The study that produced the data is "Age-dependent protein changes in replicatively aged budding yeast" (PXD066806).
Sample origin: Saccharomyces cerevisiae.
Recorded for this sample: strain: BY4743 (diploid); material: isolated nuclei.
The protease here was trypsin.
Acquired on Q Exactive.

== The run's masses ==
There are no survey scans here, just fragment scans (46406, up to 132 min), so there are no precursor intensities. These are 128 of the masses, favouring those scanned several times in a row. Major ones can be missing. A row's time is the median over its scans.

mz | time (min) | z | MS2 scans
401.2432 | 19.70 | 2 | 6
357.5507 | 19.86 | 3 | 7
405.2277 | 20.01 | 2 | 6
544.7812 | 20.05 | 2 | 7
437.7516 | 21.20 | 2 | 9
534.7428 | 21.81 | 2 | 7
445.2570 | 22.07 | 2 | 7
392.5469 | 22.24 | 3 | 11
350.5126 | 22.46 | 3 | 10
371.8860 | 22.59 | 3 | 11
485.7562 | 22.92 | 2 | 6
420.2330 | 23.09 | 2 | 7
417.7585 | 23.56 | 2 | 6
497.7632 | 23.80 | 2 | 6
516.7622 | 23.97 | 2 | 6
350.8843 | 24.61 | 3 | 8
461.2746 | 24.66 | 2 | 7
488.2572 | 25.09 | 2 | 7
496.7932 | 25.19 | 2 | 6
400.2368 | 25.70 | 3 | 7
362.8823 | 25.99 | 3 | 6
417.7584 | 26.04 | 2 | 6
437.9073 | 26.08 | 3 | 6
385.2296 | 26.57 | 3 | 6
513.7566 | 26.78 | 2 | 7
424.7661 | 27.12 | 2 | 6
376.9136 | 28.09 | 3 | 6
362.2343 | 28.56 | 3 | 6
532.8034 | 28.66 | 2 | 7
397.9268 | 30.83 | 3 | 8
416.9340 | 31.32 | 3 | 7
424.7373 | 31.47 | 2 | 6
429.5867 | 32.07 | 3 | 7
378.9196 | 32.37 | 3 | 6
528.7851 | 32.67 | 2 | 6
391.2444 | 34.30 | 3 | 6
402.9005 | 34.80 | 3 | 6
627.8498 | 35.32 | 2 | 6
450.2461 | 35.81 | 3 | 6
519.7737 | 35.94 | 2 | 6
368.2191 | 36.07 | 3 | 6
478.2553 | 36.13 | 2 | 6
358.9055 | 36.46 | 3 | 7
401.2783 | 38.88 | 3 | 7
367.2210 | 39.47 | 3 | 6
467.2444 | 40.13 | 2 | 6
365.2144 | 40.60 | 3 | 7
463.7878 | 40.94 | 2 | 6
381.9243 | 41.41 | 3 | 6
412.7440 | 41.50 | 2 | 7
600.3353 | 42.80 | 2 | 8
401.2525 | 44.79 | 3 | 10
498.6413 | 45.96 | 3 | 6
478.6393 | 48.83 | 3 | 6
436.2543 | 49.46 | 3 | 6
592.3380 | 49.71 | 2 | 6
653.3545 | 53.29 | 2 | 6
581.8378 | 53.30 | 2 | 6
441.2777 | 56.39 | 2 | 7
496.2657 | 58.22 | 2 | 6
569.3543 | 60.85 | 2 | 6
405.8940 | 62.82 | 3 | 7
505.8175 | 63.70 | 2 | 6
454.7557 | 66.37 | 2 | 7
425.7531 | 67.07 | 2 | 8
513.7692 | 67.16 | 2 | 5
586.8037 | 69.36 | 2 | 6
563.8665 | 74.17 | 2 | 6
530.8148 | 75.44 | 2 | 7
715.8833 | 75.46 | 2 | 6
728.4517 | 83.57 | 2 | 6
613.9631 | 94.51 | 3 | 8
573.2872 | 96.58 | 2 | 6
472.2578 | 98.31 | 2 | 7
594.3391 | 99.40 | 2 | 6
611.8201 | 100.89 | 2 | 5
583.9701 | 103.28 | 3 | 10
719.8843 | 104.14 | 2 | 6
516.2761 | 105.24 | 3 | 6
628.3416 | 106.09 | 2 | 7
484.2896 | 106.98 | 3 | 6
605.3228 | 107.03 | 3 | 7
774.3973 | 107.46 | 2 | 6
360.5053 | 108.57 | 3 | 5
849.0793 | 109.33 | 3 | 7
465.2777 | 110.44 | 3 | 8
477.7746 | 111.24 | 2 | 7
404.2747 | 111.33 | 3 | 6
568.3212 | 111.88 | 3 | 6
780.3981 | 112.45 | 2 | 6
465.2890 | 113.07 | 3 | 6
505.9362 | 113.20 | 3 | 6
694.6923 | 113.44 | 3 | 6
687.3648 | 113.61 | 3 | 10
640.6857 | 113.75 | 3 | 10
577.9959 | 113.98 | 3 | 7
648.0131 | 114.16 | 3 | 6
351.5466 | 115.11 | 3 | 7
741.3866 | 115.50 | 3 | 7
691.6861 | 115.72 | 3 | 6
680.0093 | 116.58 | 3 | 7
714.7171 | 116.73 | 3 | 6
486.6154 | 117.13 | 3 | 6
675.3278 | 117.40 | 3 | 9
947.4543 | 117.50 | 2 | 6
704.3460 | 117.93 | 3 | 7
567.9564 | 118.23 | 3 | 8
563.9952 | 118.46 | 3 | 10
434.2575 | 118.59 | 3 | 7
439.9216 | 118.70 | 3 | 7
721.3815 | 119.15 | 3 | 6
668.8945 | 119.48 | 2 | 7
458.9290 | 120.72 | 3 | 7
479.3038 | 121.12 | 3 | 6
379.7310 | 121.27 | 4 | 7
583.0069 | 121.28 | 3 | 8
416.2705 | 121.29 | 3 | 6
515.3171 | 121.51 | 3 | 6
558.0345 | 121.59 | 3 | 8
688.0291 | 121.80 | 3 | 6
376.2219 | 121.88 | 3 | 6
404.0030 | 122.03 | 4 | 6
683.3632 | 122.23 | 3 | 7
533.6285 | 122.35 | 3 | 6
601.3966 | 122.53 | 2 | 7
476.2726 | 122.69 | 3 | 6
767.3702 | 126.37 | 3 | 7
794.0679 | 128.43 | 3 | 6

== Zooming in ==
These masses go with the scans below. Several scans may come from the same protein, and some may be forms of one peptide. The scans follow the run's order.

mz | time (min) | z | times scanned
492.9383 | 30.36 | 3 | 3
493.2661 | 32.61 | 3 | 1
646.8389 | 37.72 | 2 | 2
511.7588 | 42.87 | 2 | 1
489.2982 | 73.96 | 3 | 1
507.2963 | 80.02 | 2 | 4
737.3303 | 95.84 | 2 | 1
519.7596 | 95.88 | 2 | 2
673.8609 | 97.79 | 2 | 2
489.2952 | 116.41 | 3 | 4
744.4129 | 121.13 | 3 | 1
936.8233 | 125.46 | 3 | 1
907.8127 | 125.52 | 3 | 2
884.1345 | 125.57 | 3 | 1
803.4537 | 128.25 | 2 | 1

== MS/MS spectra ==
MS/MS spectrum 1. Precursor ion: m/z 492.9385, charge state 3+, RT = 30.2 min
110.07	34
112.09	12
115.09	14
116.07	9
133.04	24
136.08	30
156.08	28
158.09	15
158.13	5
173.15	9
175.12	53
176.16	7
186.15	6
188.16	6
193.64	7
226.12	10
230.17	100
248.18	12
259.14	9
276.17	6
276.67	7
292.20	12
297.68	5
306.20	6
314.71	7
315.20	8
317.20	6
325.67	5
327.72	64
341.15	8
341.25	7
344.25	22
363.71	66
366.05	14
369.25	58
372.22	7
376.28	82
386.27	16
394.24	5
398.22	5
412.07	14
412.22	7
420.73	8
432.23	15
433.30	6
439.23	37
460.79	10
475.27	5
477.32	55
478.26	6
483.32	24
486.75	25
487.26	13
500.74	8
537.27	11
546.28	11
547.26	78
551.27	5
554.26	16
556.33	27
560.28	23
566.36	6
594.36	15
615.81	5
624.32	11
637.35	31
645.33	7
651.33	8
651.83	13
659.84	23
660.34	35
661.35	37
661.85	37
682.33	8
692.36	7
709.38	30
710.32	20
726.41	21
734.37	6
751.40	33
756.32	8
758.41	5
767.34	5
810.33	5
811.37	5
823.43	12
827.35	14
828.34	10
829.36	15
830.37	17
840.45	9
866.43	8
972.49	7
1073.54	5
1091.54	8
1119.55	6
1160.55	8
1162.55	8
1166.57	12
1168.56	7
Ions assigned: 376.28 y1 +K(tmt); 477.32 y2 +T; 637.35 y3 +C(cam); 751.40 y4 +N; 866.43 y5 +D; 1091.54 y7 +PQ; 546.28 y7^2; 386.27 b1 +(tmt)-R; 193.64 b1^2; 483.32 b2 +P; 306.20 b3^2 +Q; 726.41 b4 +D; 363.71 b4^2; 840.45 b5 +N; 420.73 b5^2; 500.74 b6^2 +C(cam); 551.27 b7^2 +T; 734.37 y4-17; 537.27 y7-18^2; 594.36 b3-17; 297.68 b3-17^2; 709.38 b4-17; 823.43 b5-17; 412.22 b5-17^2; 487.26 prec-17^3; 341.15 internal PQD; 112.09 imm. R-17; 133.04 imm. C(cam); 230.17 intact tag
Peptide candidates:
#1 (tmt)-RPQDNC(cam)TK(tmt) (0.99)
From: DnaJ homolog 1, mitochondrial (MDJ1, P35191)

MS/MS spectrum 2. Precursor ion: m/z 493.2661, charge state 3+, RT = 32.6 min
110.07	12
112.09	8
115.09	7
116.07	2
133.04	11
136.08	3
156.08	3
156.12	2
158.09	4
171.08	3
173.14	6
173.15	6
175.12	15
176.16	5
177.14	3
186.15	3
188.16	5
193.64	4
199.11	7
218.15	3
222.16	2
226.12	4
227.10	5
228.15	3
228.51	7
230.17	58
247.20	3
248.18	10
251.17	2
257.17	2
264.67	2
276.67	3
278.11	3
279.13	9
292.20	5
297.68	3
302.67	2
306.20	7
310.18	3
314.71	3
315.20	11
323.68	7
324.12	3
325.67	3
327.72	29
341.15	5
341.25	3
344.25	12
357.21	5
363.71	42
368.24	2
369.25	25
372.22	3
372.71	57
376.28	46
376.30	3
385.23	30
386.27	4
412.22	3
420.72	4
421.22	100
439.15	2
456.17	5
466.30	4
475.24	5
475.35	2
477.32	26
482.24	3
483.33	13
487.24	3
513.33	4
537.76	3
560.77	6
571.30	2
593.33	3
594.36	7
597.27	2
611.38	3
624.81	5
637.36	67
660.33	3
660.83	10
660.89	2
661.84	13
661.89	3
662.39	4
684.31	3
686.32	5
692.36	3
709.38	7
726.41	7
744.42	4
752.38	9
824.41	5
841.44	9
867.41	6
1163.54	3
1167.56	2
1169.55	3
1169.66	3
Against scan 1, this peptide measures about 0.98 Da heavier. The peaks in common include that scan's b1^2, b2, b3^2, b4, b4^2, y1, y2 and y3. Moved by the same mass, divided by the ion's charge: scan 1's b5 to 841.44, b5^2 to 421.22, y4 to 752.38, y5 to 867.41.
Ions assigned: 376.28 y1 +K(tmt); 477.32 y2 +T; 637.36 y3 +C(cam); 752.38 y4 +N(deam); 867.41 y5 +D; 386.27 b1 +(tmt)-R; 193.64 b1^2; 483.33 b2 +P; 611.38 b3 +Q; 306.20 b3^2; 726.41 b4 +D; 363.71 b4^2; 841.44 b5 +N(deam); 421.22 b5^2; 310.18 y3-18^2; 537.76 y7-18^2; 466.30 b2-17; 594.36 b3-17; 297.68 b3-17^2; 709.38 b4-17; 824.41 b5-17; 412.22 b5-18^2; 226.12 internal PQ; 341.15 internal PQD; 456.17 internal PQDN(deam); 112.09 imm. R-17; 133.04 imm. C(cam); 230.17 intact tag
Peptide candidates:
#1 (tmt)-RPQDN(deam)C(cam)TK(tmt) (0.99)
From: DnaJ homolog 1, mitochondrial (MDJ1, P35191)

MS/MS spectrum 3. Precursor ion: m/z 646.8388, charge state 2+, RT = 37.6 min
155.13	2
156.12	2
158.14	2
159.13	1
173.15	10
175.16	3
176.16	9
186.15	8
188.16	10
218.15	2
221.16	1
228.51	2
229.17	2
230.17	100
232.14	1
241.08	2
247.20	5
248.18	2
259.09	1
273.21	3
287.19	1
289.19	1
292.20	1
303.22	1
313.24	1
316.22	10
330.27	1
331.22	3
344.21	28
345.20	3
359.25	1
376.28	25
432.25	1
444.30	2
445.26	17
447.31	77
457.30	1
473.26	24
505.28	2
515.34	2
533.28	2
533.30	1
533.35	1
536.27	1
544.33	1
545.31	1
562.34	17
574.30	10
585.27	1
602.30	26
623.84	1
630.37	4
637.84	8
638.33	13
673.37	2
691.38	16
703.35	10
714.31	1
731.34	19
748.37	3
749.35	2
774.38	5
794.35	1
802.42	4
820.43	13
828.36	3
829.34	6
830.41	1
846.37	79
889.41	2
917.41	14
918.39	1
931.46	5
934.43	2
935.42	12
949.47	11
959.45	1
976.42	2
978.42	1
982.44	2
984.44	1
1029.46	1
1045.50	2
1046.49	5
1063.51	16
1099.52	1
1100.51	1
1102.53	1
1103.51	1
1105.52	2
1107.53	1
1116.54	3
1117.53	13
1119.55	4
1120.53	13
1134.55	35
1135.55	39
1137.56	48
Ions assigned: 376.28 y1 +K(tmt); 447.31 y2 +A; 562.34 y3 +D; 691.38 y4 +E; 820.43 y5 +E; 949.47 y6 +E; 344.21 b1 +(tmt)-N; 473.26 b2 +E; 602.30 b3 +E; 731.34 b4 +E; 846.37 b5 +D; 917.41 b6 +A; 359.25 y1-17; 544.33 y3-18; 545.31 y3-17; 673.37 y4-18; 802.42 y5-18; 931.46 y6-18; 585.27 b3-17; 714.31 b4-17; 828.36 b5-18; 829.34 b5-17; 316.22 a1; 445.26 a2; 574.30 a3; 703.35 a4; 889.41 a6; 637.84 prec-18^2; 638.33 prec-17^2; 241.08 internal EE-18; 259.09 internal EE; 230.17 intact tag
Peptide candidates:
#1 (tmt)-NEEEDAK(tmt) (0.99)
From: Large ribosomal subunit protein eL31A (RPL31A, P0C2H8) (or a close relative)

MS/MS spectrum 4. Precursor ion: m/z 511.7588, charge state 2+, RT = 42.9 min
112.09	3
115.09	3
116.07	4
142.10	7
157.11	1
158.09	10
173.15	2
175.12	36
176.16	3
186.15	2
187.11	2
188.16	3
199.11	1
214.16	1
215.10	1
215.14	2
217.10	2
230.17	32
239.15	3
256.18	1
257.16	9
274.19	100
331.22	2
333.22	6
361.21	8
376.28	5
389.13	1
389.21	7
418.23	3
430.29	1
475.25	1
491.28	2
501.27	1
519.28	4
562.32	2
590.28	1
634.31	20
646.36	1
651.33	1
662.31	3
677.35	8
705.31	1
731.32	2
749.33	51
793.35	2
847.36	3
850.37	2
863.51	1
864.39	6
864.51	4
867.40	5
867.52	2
Ions assigned: 175.12 y1 +R; 274.19 y2 +V; 389.21 y3 +D; 662.31 y6 +GTD; 361.21 b1 +(tmt)-M; 418.23 b2 +G; 519.28 b3 +T; 634.31 b4 +D; 749.33 b5 +D; 157.11 y1-18; 158.09 y1-17; 256.18 y2-18; 257.16 y2-17; 501.27 b3-18; 731.32 b5-18; 333.22 a1; 491.28 a3; 187.11 internal DV-28; 215.10 internal DV; 389.13 internal GTDD; 112.09 imm. R-17; 230.17 intact tag
Peptide candidates:
#1 (tmt)-MGTDDVR (0.99)
From: Large ribosomal subunit protein eL31A (RPL31A, P0C2H8)

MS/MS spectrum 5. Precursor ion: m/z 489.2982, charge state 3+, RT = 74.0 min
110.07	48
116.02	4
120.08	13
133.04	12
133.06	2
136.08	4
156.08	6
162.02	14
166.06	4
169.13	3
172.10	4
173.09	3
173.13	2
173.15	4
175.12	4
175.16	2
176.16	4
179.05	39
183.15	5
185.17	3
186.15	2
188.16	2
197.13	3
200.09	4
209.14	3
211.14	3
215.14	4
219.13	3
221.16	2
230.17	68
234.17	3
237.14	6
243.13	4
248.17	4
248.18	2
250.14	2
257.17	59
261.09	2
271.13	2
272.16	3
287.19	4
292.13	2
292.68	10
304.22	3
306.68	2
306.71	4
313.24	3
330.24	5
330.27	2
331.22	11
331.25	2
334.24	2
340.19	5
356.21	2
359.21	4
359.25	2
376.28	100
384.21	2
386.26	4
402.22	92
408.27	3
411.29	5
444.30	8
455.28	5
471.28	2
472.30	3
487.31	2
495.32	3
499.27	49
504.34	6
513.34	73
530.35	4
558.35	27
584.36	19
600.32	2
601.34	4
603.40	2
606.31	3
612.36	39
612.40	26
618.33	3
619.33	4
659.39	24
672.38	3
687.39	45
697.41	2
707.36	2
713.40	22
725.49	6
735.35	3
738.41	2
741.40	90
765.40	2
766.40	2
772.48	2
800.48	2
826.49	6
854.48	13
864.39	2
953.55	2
Ions assigned: 376.28 y1 +K(tmt); 513.34 y2 +H; 257.17 y2^2; 612.40 y3 +V; 306.71 y3^2; 725.49 y4 +I; 287.19 b1 +(tmt)-G; 402.22 b2 +D; 499.27 b3 +P; 612.36 b4 +I; 741.40 b5 +E; 854.48 b6 +I; 953.55 b7 +V; 359.25 y1-17; 495.32 y2-18; 384.21 b2-18; 471.28 a3; 584.36 a4; 713.40 a5; 826.49 a6; 183.15 internal PI-28; 209.14 internal VH-28; 211.14 internal PI; 215.14 internal IE-28; 237.14 internal VH; 243.13 internal IE; 340.19 internal PIE; 110.07 imm. H; 230.17 intact tag
Peptide candidates:
#1 (tmt)-GDPIEIVHK(tmt) (0.99)
From: DnaJ homolog 1, mitochondrial (MDJ1, P35191)

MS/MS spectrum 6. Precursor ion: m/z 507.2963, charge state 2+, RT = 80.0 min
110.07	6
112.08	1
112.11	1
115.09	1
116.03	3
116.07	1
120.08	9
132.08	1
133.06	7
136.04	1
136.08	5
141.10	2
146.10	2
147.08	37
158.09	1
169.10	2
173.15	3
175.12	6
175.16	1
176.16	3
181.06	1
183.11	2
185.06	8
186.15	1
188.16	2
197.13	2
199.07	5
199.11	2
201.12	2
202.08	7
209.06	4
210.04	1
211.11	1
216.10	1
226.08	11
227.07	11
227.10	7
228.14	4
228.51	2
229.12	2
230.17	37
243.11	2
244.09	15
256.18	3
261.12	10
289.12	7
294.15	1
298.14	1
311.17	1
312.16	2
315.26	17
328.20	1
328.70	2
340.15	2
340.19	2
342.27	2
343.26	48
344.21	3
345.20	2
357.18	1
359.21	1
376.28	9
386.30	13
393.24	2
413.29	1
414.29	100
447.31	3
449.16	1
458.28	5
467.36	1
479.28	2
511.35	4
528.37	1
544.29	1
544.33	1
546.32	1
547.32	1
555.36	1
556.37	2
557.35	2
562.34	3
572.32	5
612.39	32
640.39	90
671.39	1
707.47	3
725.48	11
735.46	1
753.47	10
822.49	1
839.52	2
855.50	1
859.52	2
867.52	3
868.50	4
Ions assigned: 147.08 y1 +Q; 261.12 y2 +N; 343.26 b1 +(tmt)-L; 414.29 b2 +A; 511.35 b3 +P; 640.39 b4 +E; 753.47 b5 +L; 867.52 b6 +N; 243.11 y2-18; 244.09 y2-17; 357.18 y3-17; 735.46 b5-18; 315.26 a1; 386.30 a2; 612.39 a4; 725.48 a5; 839.52 a6; 141.10 internal AP-28; 169.10 internal AP; 199.11 internal PE-28; 227.10 internal PE; 228.14 internal LN; 298.14 internal APE; 340.19 internal PEL; 230.17 intact tag
Peptide candidates:
#1 (tmt)-LAPELNQ (0.98)
From: Large ribosomal subunit protein eL31A (RPL31A, P0C2H8) (or a close relative)

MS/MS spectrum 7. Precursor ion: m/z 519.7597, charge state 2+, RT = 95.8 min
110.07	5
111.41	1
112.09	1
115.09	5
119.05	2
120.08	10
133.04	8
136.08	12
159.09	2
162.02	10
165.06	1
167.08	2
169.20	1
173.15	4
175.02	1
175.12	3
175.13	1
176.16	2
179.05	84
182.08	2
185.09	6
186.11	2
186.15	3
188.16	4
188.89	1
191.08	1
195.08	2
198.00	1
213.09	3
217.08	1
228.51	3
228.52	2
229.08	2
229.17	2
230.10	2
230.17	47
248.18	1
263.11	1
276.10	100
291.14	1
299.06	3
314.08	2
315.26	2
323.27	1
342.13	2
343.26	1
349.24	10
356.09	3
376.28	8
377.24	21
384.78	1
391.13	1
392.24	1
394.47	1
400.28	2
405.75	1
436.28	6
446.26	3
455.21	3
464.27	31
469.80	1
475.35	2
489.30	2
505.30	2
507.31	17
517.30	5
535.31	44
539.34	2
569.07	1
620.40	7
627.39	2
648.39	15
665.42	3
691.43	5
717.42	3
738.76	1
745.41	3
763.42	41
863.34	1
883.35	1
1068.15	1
Ions assigned: 179.05 y1 +C(cam); 276.10 y2 +P; 391.13 y3 +D; 377.24 b1 +(tmt)-F; 464.27 b2 +S; 535.31 b3 +A; 648.39 b4 +L; 763.42 b5 +D; 446.26 b2-18; 517.30 b3-18; 745.41 b5-18; 349.24 a1; 436.28 a2; 507.31 a3; 620.40 a4; 185.09 internal DP-28; 213.09 internal DP; 120.08 imm. F; 133.04 imm. C(cam); 230.17 intact tag
Peptide candidates:
#1 (tmt)-FSALDPC(cam) (0.98)
From: DnaJ homolog 1, mitochondrial (MDJ1, P35191)

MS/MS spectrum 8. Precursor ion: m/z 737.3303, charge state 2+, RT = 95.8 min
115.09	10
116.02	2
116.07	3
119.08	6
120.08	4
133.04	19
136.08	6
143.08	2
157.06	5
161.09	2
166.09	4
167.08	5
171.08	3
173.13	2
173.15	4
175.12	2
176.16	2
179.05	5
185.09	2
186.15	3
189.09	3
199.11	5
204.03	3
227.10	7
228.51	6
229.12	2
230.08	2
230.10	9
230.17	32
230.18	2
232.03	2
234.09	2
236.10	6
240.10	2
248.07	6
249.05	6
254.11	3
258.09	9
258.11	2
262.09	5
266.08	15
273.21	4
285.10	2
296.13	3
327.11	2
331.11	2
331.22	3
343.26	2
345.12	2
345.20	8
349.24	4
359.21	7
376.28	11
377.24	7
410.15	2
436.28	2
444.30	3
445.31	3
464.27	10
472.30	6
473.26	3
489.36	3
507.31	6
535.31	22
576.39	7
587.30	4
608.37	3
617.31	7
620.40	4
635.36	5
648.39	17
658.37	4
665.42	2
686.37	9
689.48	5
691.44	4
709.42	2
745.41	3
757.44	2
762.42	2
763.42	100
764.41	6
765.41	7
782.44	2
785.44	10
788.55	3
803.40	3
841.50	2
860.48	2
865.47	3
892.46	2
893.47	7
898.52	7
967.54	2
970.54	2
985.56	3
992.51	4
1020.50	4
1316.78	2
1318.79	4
Relative to scan 7, the neutral mass is about 435.14 Da heavier. Recurring here: that scan's b1, b2, b3, b4 and b5.
Ions assigned: 266.08 y2 +C(cam)S; 377.24 b1 +(tmt)-F; 464.27 b2 +S; 535.31 b3 +A; 648.39 b4 +L; 763.42 b5 +D; 860.48 b6 +P; 1020.50 b7 +C(cam); 248.07 y2-18; 745.41 b5-18; 349.24 a1; 436.28 a2; 507.31 a3; 620.40 a4; 992.51 a7; 327.11 internal PC(cam)S-18; 345.12 internal PC(cam)S; 120.08 imm. F; 133.04 imm. C(cam); 230.17 intact tag
Peptide candidates:
#1 (tmt)-FSALDPC(cam)STC(cam)S (0.99)
From: DnaJ homolog 1, mitochondrial (MDJ1, P35191)

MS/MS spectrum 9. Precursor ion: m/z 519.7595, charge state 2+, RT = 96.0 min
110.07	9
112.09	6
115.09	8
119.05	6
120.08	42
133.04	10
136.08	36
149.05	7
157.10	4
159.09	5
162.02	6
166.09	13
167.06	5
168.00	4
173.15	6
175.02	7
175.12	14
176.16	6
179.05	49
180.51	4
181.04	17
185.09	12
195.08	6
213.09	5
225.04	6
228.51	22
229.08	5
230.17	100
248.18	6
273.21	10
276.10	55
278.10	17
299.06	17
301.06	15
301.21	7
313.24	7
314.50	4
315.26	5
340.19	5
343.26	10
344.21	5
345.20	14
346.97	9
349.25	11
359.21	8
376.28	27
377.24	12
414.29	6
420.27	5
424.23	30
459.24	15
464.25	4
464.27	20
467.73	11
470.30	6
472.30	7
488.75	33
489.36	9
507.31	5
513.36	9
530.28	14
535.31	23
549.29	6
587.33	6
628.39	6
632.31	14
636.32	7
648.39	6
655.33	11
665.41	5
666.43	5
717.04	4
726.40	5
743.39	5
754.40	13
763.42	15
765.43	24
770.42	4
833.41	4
The same precursor as scan 7 and at about the same time. The peaks in common include scan 7's b1, b2, b3, b4, b5, y1 and y2.
Ions assigned: 179.05 y1 +C(cam); 276.10 y2 +P; 377.24 b1 +(tmt)-F; 464.27 b2 +S; 535.31 b3 +A; 648.39 b4 +L; 763.42 b5 +D; 349.25 a1; 507.31 a3; 120.08 imm. F; 133.04 imm. C(cam); 230.17 intact tag
Peptide candidates:
#1 (tmt)-FSALDPC(cam) (0.98)
From: DnaJ homolog 1, mitochondrial (MDJ1, P35191)

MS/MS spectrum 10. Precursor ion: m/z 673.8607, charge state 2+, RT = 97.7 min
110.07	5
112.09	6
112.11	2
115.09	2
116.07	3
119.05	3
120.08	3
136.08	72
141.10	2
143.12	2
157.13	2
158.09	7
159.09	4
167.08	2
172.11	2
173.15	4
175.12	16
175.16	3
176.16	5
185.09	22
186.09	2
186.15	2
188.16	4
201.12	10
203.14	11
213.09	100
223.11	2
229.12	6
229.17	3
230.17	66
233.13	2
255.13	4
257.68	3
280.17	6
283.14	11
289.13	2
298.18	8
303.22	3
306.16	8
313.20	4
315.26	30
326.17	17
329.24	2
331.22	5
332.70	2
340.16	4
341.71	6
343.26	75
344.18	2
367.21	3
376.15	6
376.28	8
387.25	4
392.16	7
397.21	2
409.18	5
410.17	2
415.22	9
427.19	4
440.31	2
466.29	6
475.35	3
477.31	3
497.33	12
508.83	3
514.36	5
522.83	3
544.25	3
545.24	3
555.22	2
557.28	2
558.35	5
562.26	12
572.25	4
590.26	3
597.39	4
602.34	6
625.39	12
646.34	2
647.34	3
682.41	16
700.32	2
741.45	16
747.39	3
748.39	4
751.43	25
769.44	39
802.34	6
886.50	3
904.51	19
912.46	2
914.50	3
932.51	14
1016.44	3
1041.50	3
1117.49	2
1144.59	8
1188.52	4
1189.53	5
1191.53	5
Ions assigned: 203.14 y2 +IA; 415.22 y4 +PD; 343.26 b1 +(tmt)-I; 440.31 b2 +P; 497.33 b3 +G; 625.39 b4 +Q; 682.41 b5 +G; 769.44 b6 +S; 932.51 b7 +Y; 1144.59 b9 +PD; 397.21 y4-18; 751.43 b6-18; 914.50 b7-18; 315.26 a1; 597.39 a4; 741.45 a6; 904.51 a7; 283.14 internal PGQ; 326.17 internal PDI; 340.16 internal PGQG; 376.15 internal YPD; 427.19 internal PGQGS; 590.26 internal PGQGSY; 136.08 imm. Y; 230.17 intact tag
Peptide candidates:
#1 (tmt)-IPGQGSYPDIA (0.99)
From: DnaJ homolog 1, mitochondrial (MDJ1, P35191)

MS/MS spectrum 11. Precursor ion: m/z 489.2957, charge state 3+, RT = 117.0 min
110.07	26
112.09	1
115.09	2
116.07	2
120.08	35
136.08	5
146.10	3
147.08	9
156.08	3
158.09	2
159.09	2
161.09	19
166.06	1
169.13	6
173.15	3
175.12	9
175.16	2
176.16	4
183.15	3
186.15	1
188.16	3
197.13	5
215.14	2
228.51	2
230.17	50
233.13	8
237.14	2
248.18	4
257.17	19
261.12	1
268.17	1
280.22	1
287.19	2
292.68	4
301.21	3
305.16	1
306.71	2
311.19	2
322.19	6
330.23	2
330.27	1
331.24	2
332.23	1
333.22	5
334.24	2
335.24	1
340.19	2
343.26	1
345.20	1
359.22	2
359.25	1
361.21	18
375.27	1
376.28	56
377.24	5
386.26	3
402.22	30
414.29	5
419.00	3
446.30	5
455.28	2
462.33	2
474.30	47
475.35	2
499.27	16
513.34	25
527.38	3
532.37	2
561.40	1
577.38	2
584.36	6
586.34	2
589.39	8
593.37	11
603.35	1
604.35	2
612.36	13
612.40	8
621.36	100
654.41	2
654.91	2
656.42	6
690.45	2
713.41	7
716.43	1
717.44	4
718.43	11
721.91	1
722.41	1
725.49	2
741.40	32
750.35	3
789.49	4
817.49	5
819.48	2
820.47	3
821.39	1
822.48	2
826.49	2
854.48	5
The same precursor as scan 5, but 43 min later. Recurring here: scan 5's b5, b6, y1, y2, y2^2, y3, y3^2 and y4.
Ions assigned: 376.28 y1 +K(tmt); 513.34 y2 +H; 257.17 y2^2; 612.40 y3 +V; 306.71 y3^2; 725.49 y4 +I; 287.19 b1 +(tmt)-G; 402.22 b2 +D; 499.27 b3 +P; 612.36 b4 +I; 741.40 b5 +E; 854.48 b6 +I; 359.25 y1-17; 584.36 a4; 713.41 a5; 826.49 a6; 340.19 internal PIE; 110.07 imm. H; 230.17 intact tag
Peptide candidates:
#1 (tmt)-GDPIEIVHK(tmt) (0.99)
From: DnaJ homolog 1, mitochondrial (MDJ1, P35191)

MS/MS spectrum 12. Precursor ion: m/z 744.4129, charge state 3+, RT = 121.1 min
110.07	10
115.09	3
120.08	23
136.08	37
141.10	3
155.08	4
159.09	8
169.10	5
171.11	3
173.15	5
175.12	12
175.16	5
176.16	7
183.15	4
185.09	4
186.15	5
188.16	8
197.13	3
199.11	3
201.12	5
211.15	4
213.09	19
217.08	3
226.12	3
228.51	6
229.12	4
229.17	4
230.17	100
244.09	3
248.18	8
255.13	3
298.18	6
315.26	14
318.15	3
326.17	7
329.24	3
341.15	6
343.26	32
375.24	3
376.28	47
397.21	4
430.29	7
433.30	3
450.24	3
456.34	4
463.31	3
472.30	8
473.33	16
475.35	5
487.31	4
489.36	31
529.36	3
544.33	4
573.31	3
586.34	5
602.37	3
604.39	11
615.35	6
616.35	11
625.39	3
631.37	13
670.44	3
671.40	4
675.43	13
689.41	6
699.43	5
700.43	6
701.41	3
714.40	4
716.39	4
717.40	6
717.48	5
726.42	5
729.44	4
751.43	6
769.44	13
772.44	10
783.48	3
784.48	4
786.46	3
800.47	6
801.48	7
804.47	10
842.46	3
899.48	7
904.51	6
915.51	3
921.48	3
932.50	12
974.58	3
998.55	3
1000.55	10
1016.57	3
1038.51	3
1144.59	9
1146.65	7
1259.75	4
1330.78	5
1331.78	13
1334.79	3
Compared with scan 10, this peptide measures about 884.51 Da heavier. Recurring here: that scan's b1, b4, b6, b7 and b9.
Ions assigned: 376.28 y1 +K(tmt); 489.36 y2 +L; 604.39 y3 +D; 675.43 y4 +A; 804.47 y5 +E; 974.58 y7 +AV; 544.33 y8^2 +I; 343.26 b1 +(tmt)-I; 625.39 b4 +PGQ; 769.44 b6 +GS; 932.50 b7 +Y; 1144.59 b9 +PD; 786.46 y5-18; 751.43 b6-18; 315.26 a1; 904.51 a7; 326.17 internal PDI; 397.21 internal PDIA; 136.08 imm. Y; 230.17 intact tag
Peptide candidates:
#1 (tmt)-IPGQGSYPDIAVEADLK(tmt) (0.99)
From: DnaJ homolog 1, mitochondrial (MDJ1, P35191)

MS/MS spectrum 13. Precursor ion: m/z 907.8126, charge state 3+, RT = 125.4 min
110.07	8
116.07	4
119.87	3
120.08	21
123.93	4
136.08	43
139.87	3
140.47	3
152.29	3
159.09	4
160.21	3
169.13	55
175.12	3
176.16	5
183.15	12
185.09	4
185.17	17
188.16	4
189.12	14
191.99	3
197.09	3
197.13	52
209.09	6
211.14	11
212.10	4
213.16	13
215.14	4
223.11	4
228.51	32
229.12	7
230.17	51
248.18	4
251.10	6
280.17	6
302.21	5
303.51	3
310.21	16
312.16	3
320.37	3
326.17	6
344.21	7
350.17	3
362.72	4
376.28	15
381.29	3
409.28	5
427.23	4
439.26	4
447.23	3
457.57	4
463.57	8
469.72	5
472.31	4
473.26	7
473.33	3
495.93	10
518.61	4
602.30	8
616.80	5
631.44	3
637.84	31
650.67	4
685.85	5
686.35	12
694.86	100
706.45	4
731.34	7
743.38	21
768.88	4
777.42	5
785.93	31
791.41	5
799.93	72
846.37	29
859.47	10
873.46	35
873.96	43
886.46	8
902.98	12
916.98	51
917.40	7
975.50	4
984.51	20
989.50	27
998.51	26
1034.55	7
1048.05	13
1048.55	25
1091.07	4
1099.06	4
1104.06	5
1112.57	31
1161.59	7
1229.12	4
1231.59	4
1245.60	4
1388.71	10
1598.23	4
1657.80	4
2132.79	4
Against scan 3, the neutral mass is about 1428.75 Da heavier. Recurring here: scan 3's b1, b2, b3, b4, b5 and b6.
Ions assigned: 189.12 y2 +VA; 302.21 y3 +L; 344.21 b1 +(tmt)-N; 473.26 b2 +E; 602.30 b3 +E; 731.34 b4 +E; 846.37 b5 +D; 917.40 b6 +A; 637.84 b7^2 +K(tmt); 1388.71 b8 +N; 694.86 b8^2; 743.38 b9^2 +P; 799.93 b10^2 +L; 873.46 b11^2 +F; 916.98 b12^2 +S; 998.51 b13^2 +Y; 1048.05 b14^2 +V; 1112.57 b15^2 +E; 685.85 b8-18^2; 686.35 b8-17^2; 791.41 b10-17^2; 989.50 b13-18^2; 1104.06 b15-17^2; 169.13 internal PV-28; 183.15 internal PL-28; 185.17 internal VL-28; 197.13 internal PV; 211.14 internal PL; 212.10 internal NP; 213.16 internal VL; 223.11 internal SY-28; 229.12 internal VE; 251.10 internal SY; 310.21 internal PVL; 326.17 internal VEP; 350.17 internal SYV; 409.28 internal PVLV; 439.26 internal EPVL; 472.31 internal K(tmt)N; 120.08 imm. F; 136.08 imm. Y; 230.17 intact tag; 873.96 b11^2 isotope; 1048.55 b14^2 isotope
Peptide candidates:
#1 (tmt)-NEEEDAK(tmt)NPLFSYVEPVLVA (0.99)
From: Large ribosomal subunit protein eL31A (RPL31A, P0C2H8) (or a close relative)

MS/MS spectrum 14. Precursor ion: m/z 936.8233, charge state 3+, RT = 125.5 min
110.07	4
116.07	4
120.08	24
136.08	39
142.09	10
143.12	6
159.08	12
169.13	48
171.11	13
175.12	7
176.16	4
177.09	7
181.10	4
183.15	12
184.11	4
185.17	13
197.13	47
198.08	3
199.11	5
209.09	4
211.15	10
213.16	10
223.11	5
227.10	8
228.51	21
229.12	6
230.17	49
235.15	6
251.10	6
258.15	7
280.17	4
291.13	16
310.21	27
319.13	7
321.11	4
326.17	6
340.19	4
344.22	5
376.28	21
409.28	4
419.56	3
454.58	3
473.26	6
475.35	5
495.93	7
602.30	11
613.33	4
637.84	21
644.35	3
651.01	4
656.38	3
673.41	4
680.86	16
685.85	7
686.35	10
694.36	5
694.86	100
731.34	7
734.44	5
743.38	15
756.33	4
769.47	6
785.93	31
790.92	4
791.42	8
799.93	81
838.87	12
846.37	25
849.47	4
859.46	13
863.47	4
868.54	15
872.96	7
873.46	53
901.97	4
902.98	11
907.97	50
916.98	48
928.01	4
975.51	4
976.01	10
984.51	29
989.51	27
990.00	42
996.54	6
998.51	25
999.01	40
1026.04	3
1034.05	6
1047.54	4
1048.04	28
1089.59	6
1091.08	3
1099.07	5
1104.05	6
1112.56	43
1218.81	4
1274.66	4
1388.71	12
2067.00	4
Against scan 13, this peptide measures about 87.03 Da heavier. Recurring here: that scan's b8^2, b9^2, b10^2, b11^2, b12^2, b13^2, b14^2 and b15^2.
Ions assigned: 177.09 y2 +AS; 344.22 b1 +(tmt)-N; 473.26 b2 +E; 602.30 b3 +E; 731.34 b4 +E; 846.37 b5 +D; 1274.66 b7 +AK(tmt); 637.84 b7^2; 1388.71 b8 +N; 694.86 b8^2; 743.38 b9^2 +P; 799.93 b10^2 +L; 873.46 b11^2 +F; 916.98 b12^2 +S; 998.51 b13^2 +Y; 1048.04 b14^2 +V; 1112.56 b15^2 +E; 159.08 y2-18; 258.15 y3-18; 685.85 b8-18^2; 790.92 b10-18^2; 791.42 b10-17^2; 907.97 b12-18^2; 989.51 b13-18^2; 990.00 b13-17^2; 1104.05 b15-17^2; 143.12 internal VA-28; 169.13 internal PV-28; 171.11 internal VA; 183.15 internal PL-28; 185.17 internal VL-28; 197.13 internal PV; 199.11 internal EP-28; 209.09 internal EP-18; 211.15 internal PL; 213.16 internal VL; 223.11 internal SY-28; 227.10 internal EP; 229.12 internal VE; 251.10 internal SY; 310.21 internal PVL; 326.17 internal VEP; 409.28 internal PVLV; 120.08 imm. F; 136.08 imm. Y; 230.17 intact tag; 686.35 b8-18^2 isotope; 999.01 b13^2 isotope
Peptide candidates:
#1 (tmt)-NEEEDAK(tmt)NPLFSYVEPVLVAS (0.99)
From: Large ribosomal subunit protein eL31A (RPL31A, P0C2H8) (or a close relative)

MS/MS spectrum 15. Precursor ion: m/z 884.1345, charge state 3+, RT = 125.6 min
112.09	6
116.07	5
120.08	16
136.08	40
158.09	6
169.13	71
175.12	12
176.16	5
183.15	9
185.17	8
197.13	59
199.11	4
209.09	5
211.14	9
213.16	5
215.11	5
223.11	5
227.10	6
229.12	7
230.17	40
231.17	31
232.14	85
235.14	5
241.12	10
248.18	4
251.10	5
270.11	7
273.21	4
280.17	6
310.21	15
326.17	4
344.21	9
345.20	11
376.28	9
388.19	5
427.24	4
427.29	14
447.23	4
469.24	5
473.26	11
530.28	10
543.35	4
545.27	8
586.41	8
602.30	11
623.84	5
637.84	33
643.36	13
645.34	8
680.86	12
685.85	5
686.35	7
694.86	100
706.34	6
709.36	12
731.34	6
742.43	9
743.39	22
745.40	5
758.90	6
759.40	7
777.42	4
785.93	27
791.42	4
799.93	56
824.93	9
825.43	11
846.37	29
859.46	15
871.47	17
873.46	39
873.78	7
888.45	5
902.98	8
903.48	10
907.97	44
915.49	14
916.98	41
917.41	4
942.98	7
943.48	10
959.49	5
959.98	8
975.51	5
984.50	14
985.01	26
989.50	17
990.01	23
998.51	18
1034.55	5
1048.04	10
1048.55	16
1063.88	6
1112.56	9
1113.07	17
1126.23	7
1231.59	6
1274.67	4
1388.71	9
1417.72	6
Compared with scan 13, this peptide measures about 71.03 Da lighter. The peaks in common include scan 13's b8^2, b9^2, b10^2, b11^2, b12^2, b13^2, b14^2 and b15^2. Shifted by that mass: scan 13's y3 to 231.17 (y2 here).
Ions assigned: 231.17 y2 +LV; 427.29 y4 +PV; 344.21 b1 +(tmt)-N; 473.26 b2 +E; 602.30 b3 +E; 731.34 b4 +E; 846.37 b5 +D; 917.41 b6 +A; 1274.67 b7 +K(tmt); 637.84 b7^2; 1388.71 b8 +N; 694.86 b8^2; 743.39 b9^2 +P; 799.93 b10^2 +L; 873.46 b11^2 +F; 916.98 b12^2 +S; 998.51 b13^2 +Y; 1048.04 b14^2 +V; 1112.56 b15^2 +E; 213.16 y2-18; 685.85 b8-18^2; 686.35 b8-17^2; 791.42 b10-17^2; 907.97 b12-18^2; 989.50 b13-18^2; 990.01 b13-17^2; 169.13 internal PV-28; 183.15 internal PL-28; 197.13 internal PV; 199.11 internal EP-28; 209.09 internal EP-18; 211.14 internal PL; 223.11 internal SY-28; 227.10 internal EP; 229.12 internal VE; 251.10 internal SY; 310.21 internal PVL; 326.17 internal VEP; 543.35 internal AK(tmt)N; 120.08 imm. F; 136.08 imm. Y; 230.17 intact tag; 1048.55 b14^2 isotope; 1113.07 b15^2 isotope
Peptide candidates:
#1 (tmt)-NEEEDAK(tmt)NPLFSYVEPVLV (0.99)
From: Large ribosomal subunit protein eL31A (RPL31A, P0C2H8) (or a close relative)

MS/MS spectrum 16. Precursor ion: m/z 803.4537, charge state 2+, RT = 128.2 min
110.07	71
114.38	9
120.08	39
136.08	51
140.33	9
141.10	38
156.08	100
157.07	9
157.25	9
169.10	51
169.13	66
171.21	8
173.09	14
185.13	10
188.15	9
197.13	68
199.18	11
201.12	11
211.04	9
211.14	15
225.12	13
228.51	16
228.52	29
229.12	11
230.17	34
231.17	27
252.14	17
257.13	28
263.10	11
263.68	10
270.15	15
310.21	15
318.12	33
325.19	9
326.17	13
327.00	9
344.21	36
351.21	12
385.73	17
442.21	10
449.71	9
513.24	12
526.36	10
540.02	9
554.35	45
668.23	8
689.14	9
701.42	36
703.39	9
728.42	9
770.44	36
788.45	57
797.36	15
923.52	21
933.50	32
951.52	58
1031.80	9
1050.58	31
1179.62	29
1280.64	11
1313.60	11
Ions assigned: 231.17 y2 +LV; 344.21 b1 +(tmt)-N; 554.35 b3 +PL; 701.42 b4 +F; 788.45 b5 +S; 951.52 b6 +Y; 1050.58 b7 +V; 1179.62 b8 +E; 770.44 b5-18; 933.50 b6-18; 526.36 a3; 923.52 a6; 310.21 internal PVL; 326.17 internal VEP; 120.08 imm. F; 136.08 imm. Y; 230.17 intact tag
Peptide candidates:
#1 (tmt)-NPLFSYVEPVLV (0.99)
From: Large ribosomal subunit protein eL31A (RPL31A, P0C2H8) (or a close relative)

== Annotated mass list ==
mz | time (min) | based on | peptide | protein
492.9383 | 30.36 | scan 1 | (tmt)-RPQDNC(cam)TK(tmt) | MDJ1
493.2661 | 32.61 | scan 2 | (tmt)-RPQDN(deam)C(cam)TK(tmt) | MDJ1
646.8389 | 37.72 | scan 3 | (tmt)-NEEEDAK(tmt) | RPL31A (or a close relative)
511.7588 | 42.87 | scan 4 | (tmt)-MGTDDVR | RPL31A
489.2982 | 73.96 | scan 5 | (tmt)-GDPIEIVHK(tmt) | MDJ1
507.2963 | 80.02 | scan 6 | (tmt)-LAPELNQ | RPL31A (or a close relative)
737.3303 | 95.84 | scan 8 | (tmt)-FSALDPC(cam)STC(cam)S | MDJ1
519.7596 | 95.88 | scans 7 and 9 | (tmt)-FSALDPC(cam) | MDJ1
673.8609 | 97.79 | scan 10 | (tmt)-IPGQGSYPDIA | MDJ1
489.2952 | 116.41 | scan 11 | (tmt)-GDPIEIVHK(tmt) | MDJ1
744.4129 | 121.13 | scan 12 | (tmt)-IPGQGSYPDIAVEADLK(tmt) | MDJ1
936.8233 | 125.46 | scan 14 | (tmt)-NEEEDAK(tmt)NPLFSYVEPVLVAS | RPL31A (or a close relative)
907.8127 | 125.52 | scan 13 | (tmt)-NEEEDAK(tmt)NPLFSYVEPVLVA | RPL31A (or a close relative)
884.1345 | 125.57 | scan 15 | (tmt)-NEEEDAK(tmt)NPLFSYVEPVLV | RPL31A (or a close relative)
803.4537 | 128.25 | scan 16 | (tmt)-NPLFSYVEPVLV | RPL31A (or a close relative)

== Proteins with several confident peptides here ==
- Scans 1, 2, 5, 7, 8, 9, 10, 11 and 12: 6 peptides of DnaJ homolog 1, mitochondrial (MDJ1, P35191). These scans cover residues 199-207, 224-234, 280-287 and 317-333 of its 511 residues.
- Scans 3, 4, 6, 13, 14, 15 and 16: 7 peptides of Large ribosomal subunit protein eL31A (RPL31A, P0C2H8). These scans cover residues 44-57 and 80-100 of its 113 residues. 6 of the peptides could also come from a close relative.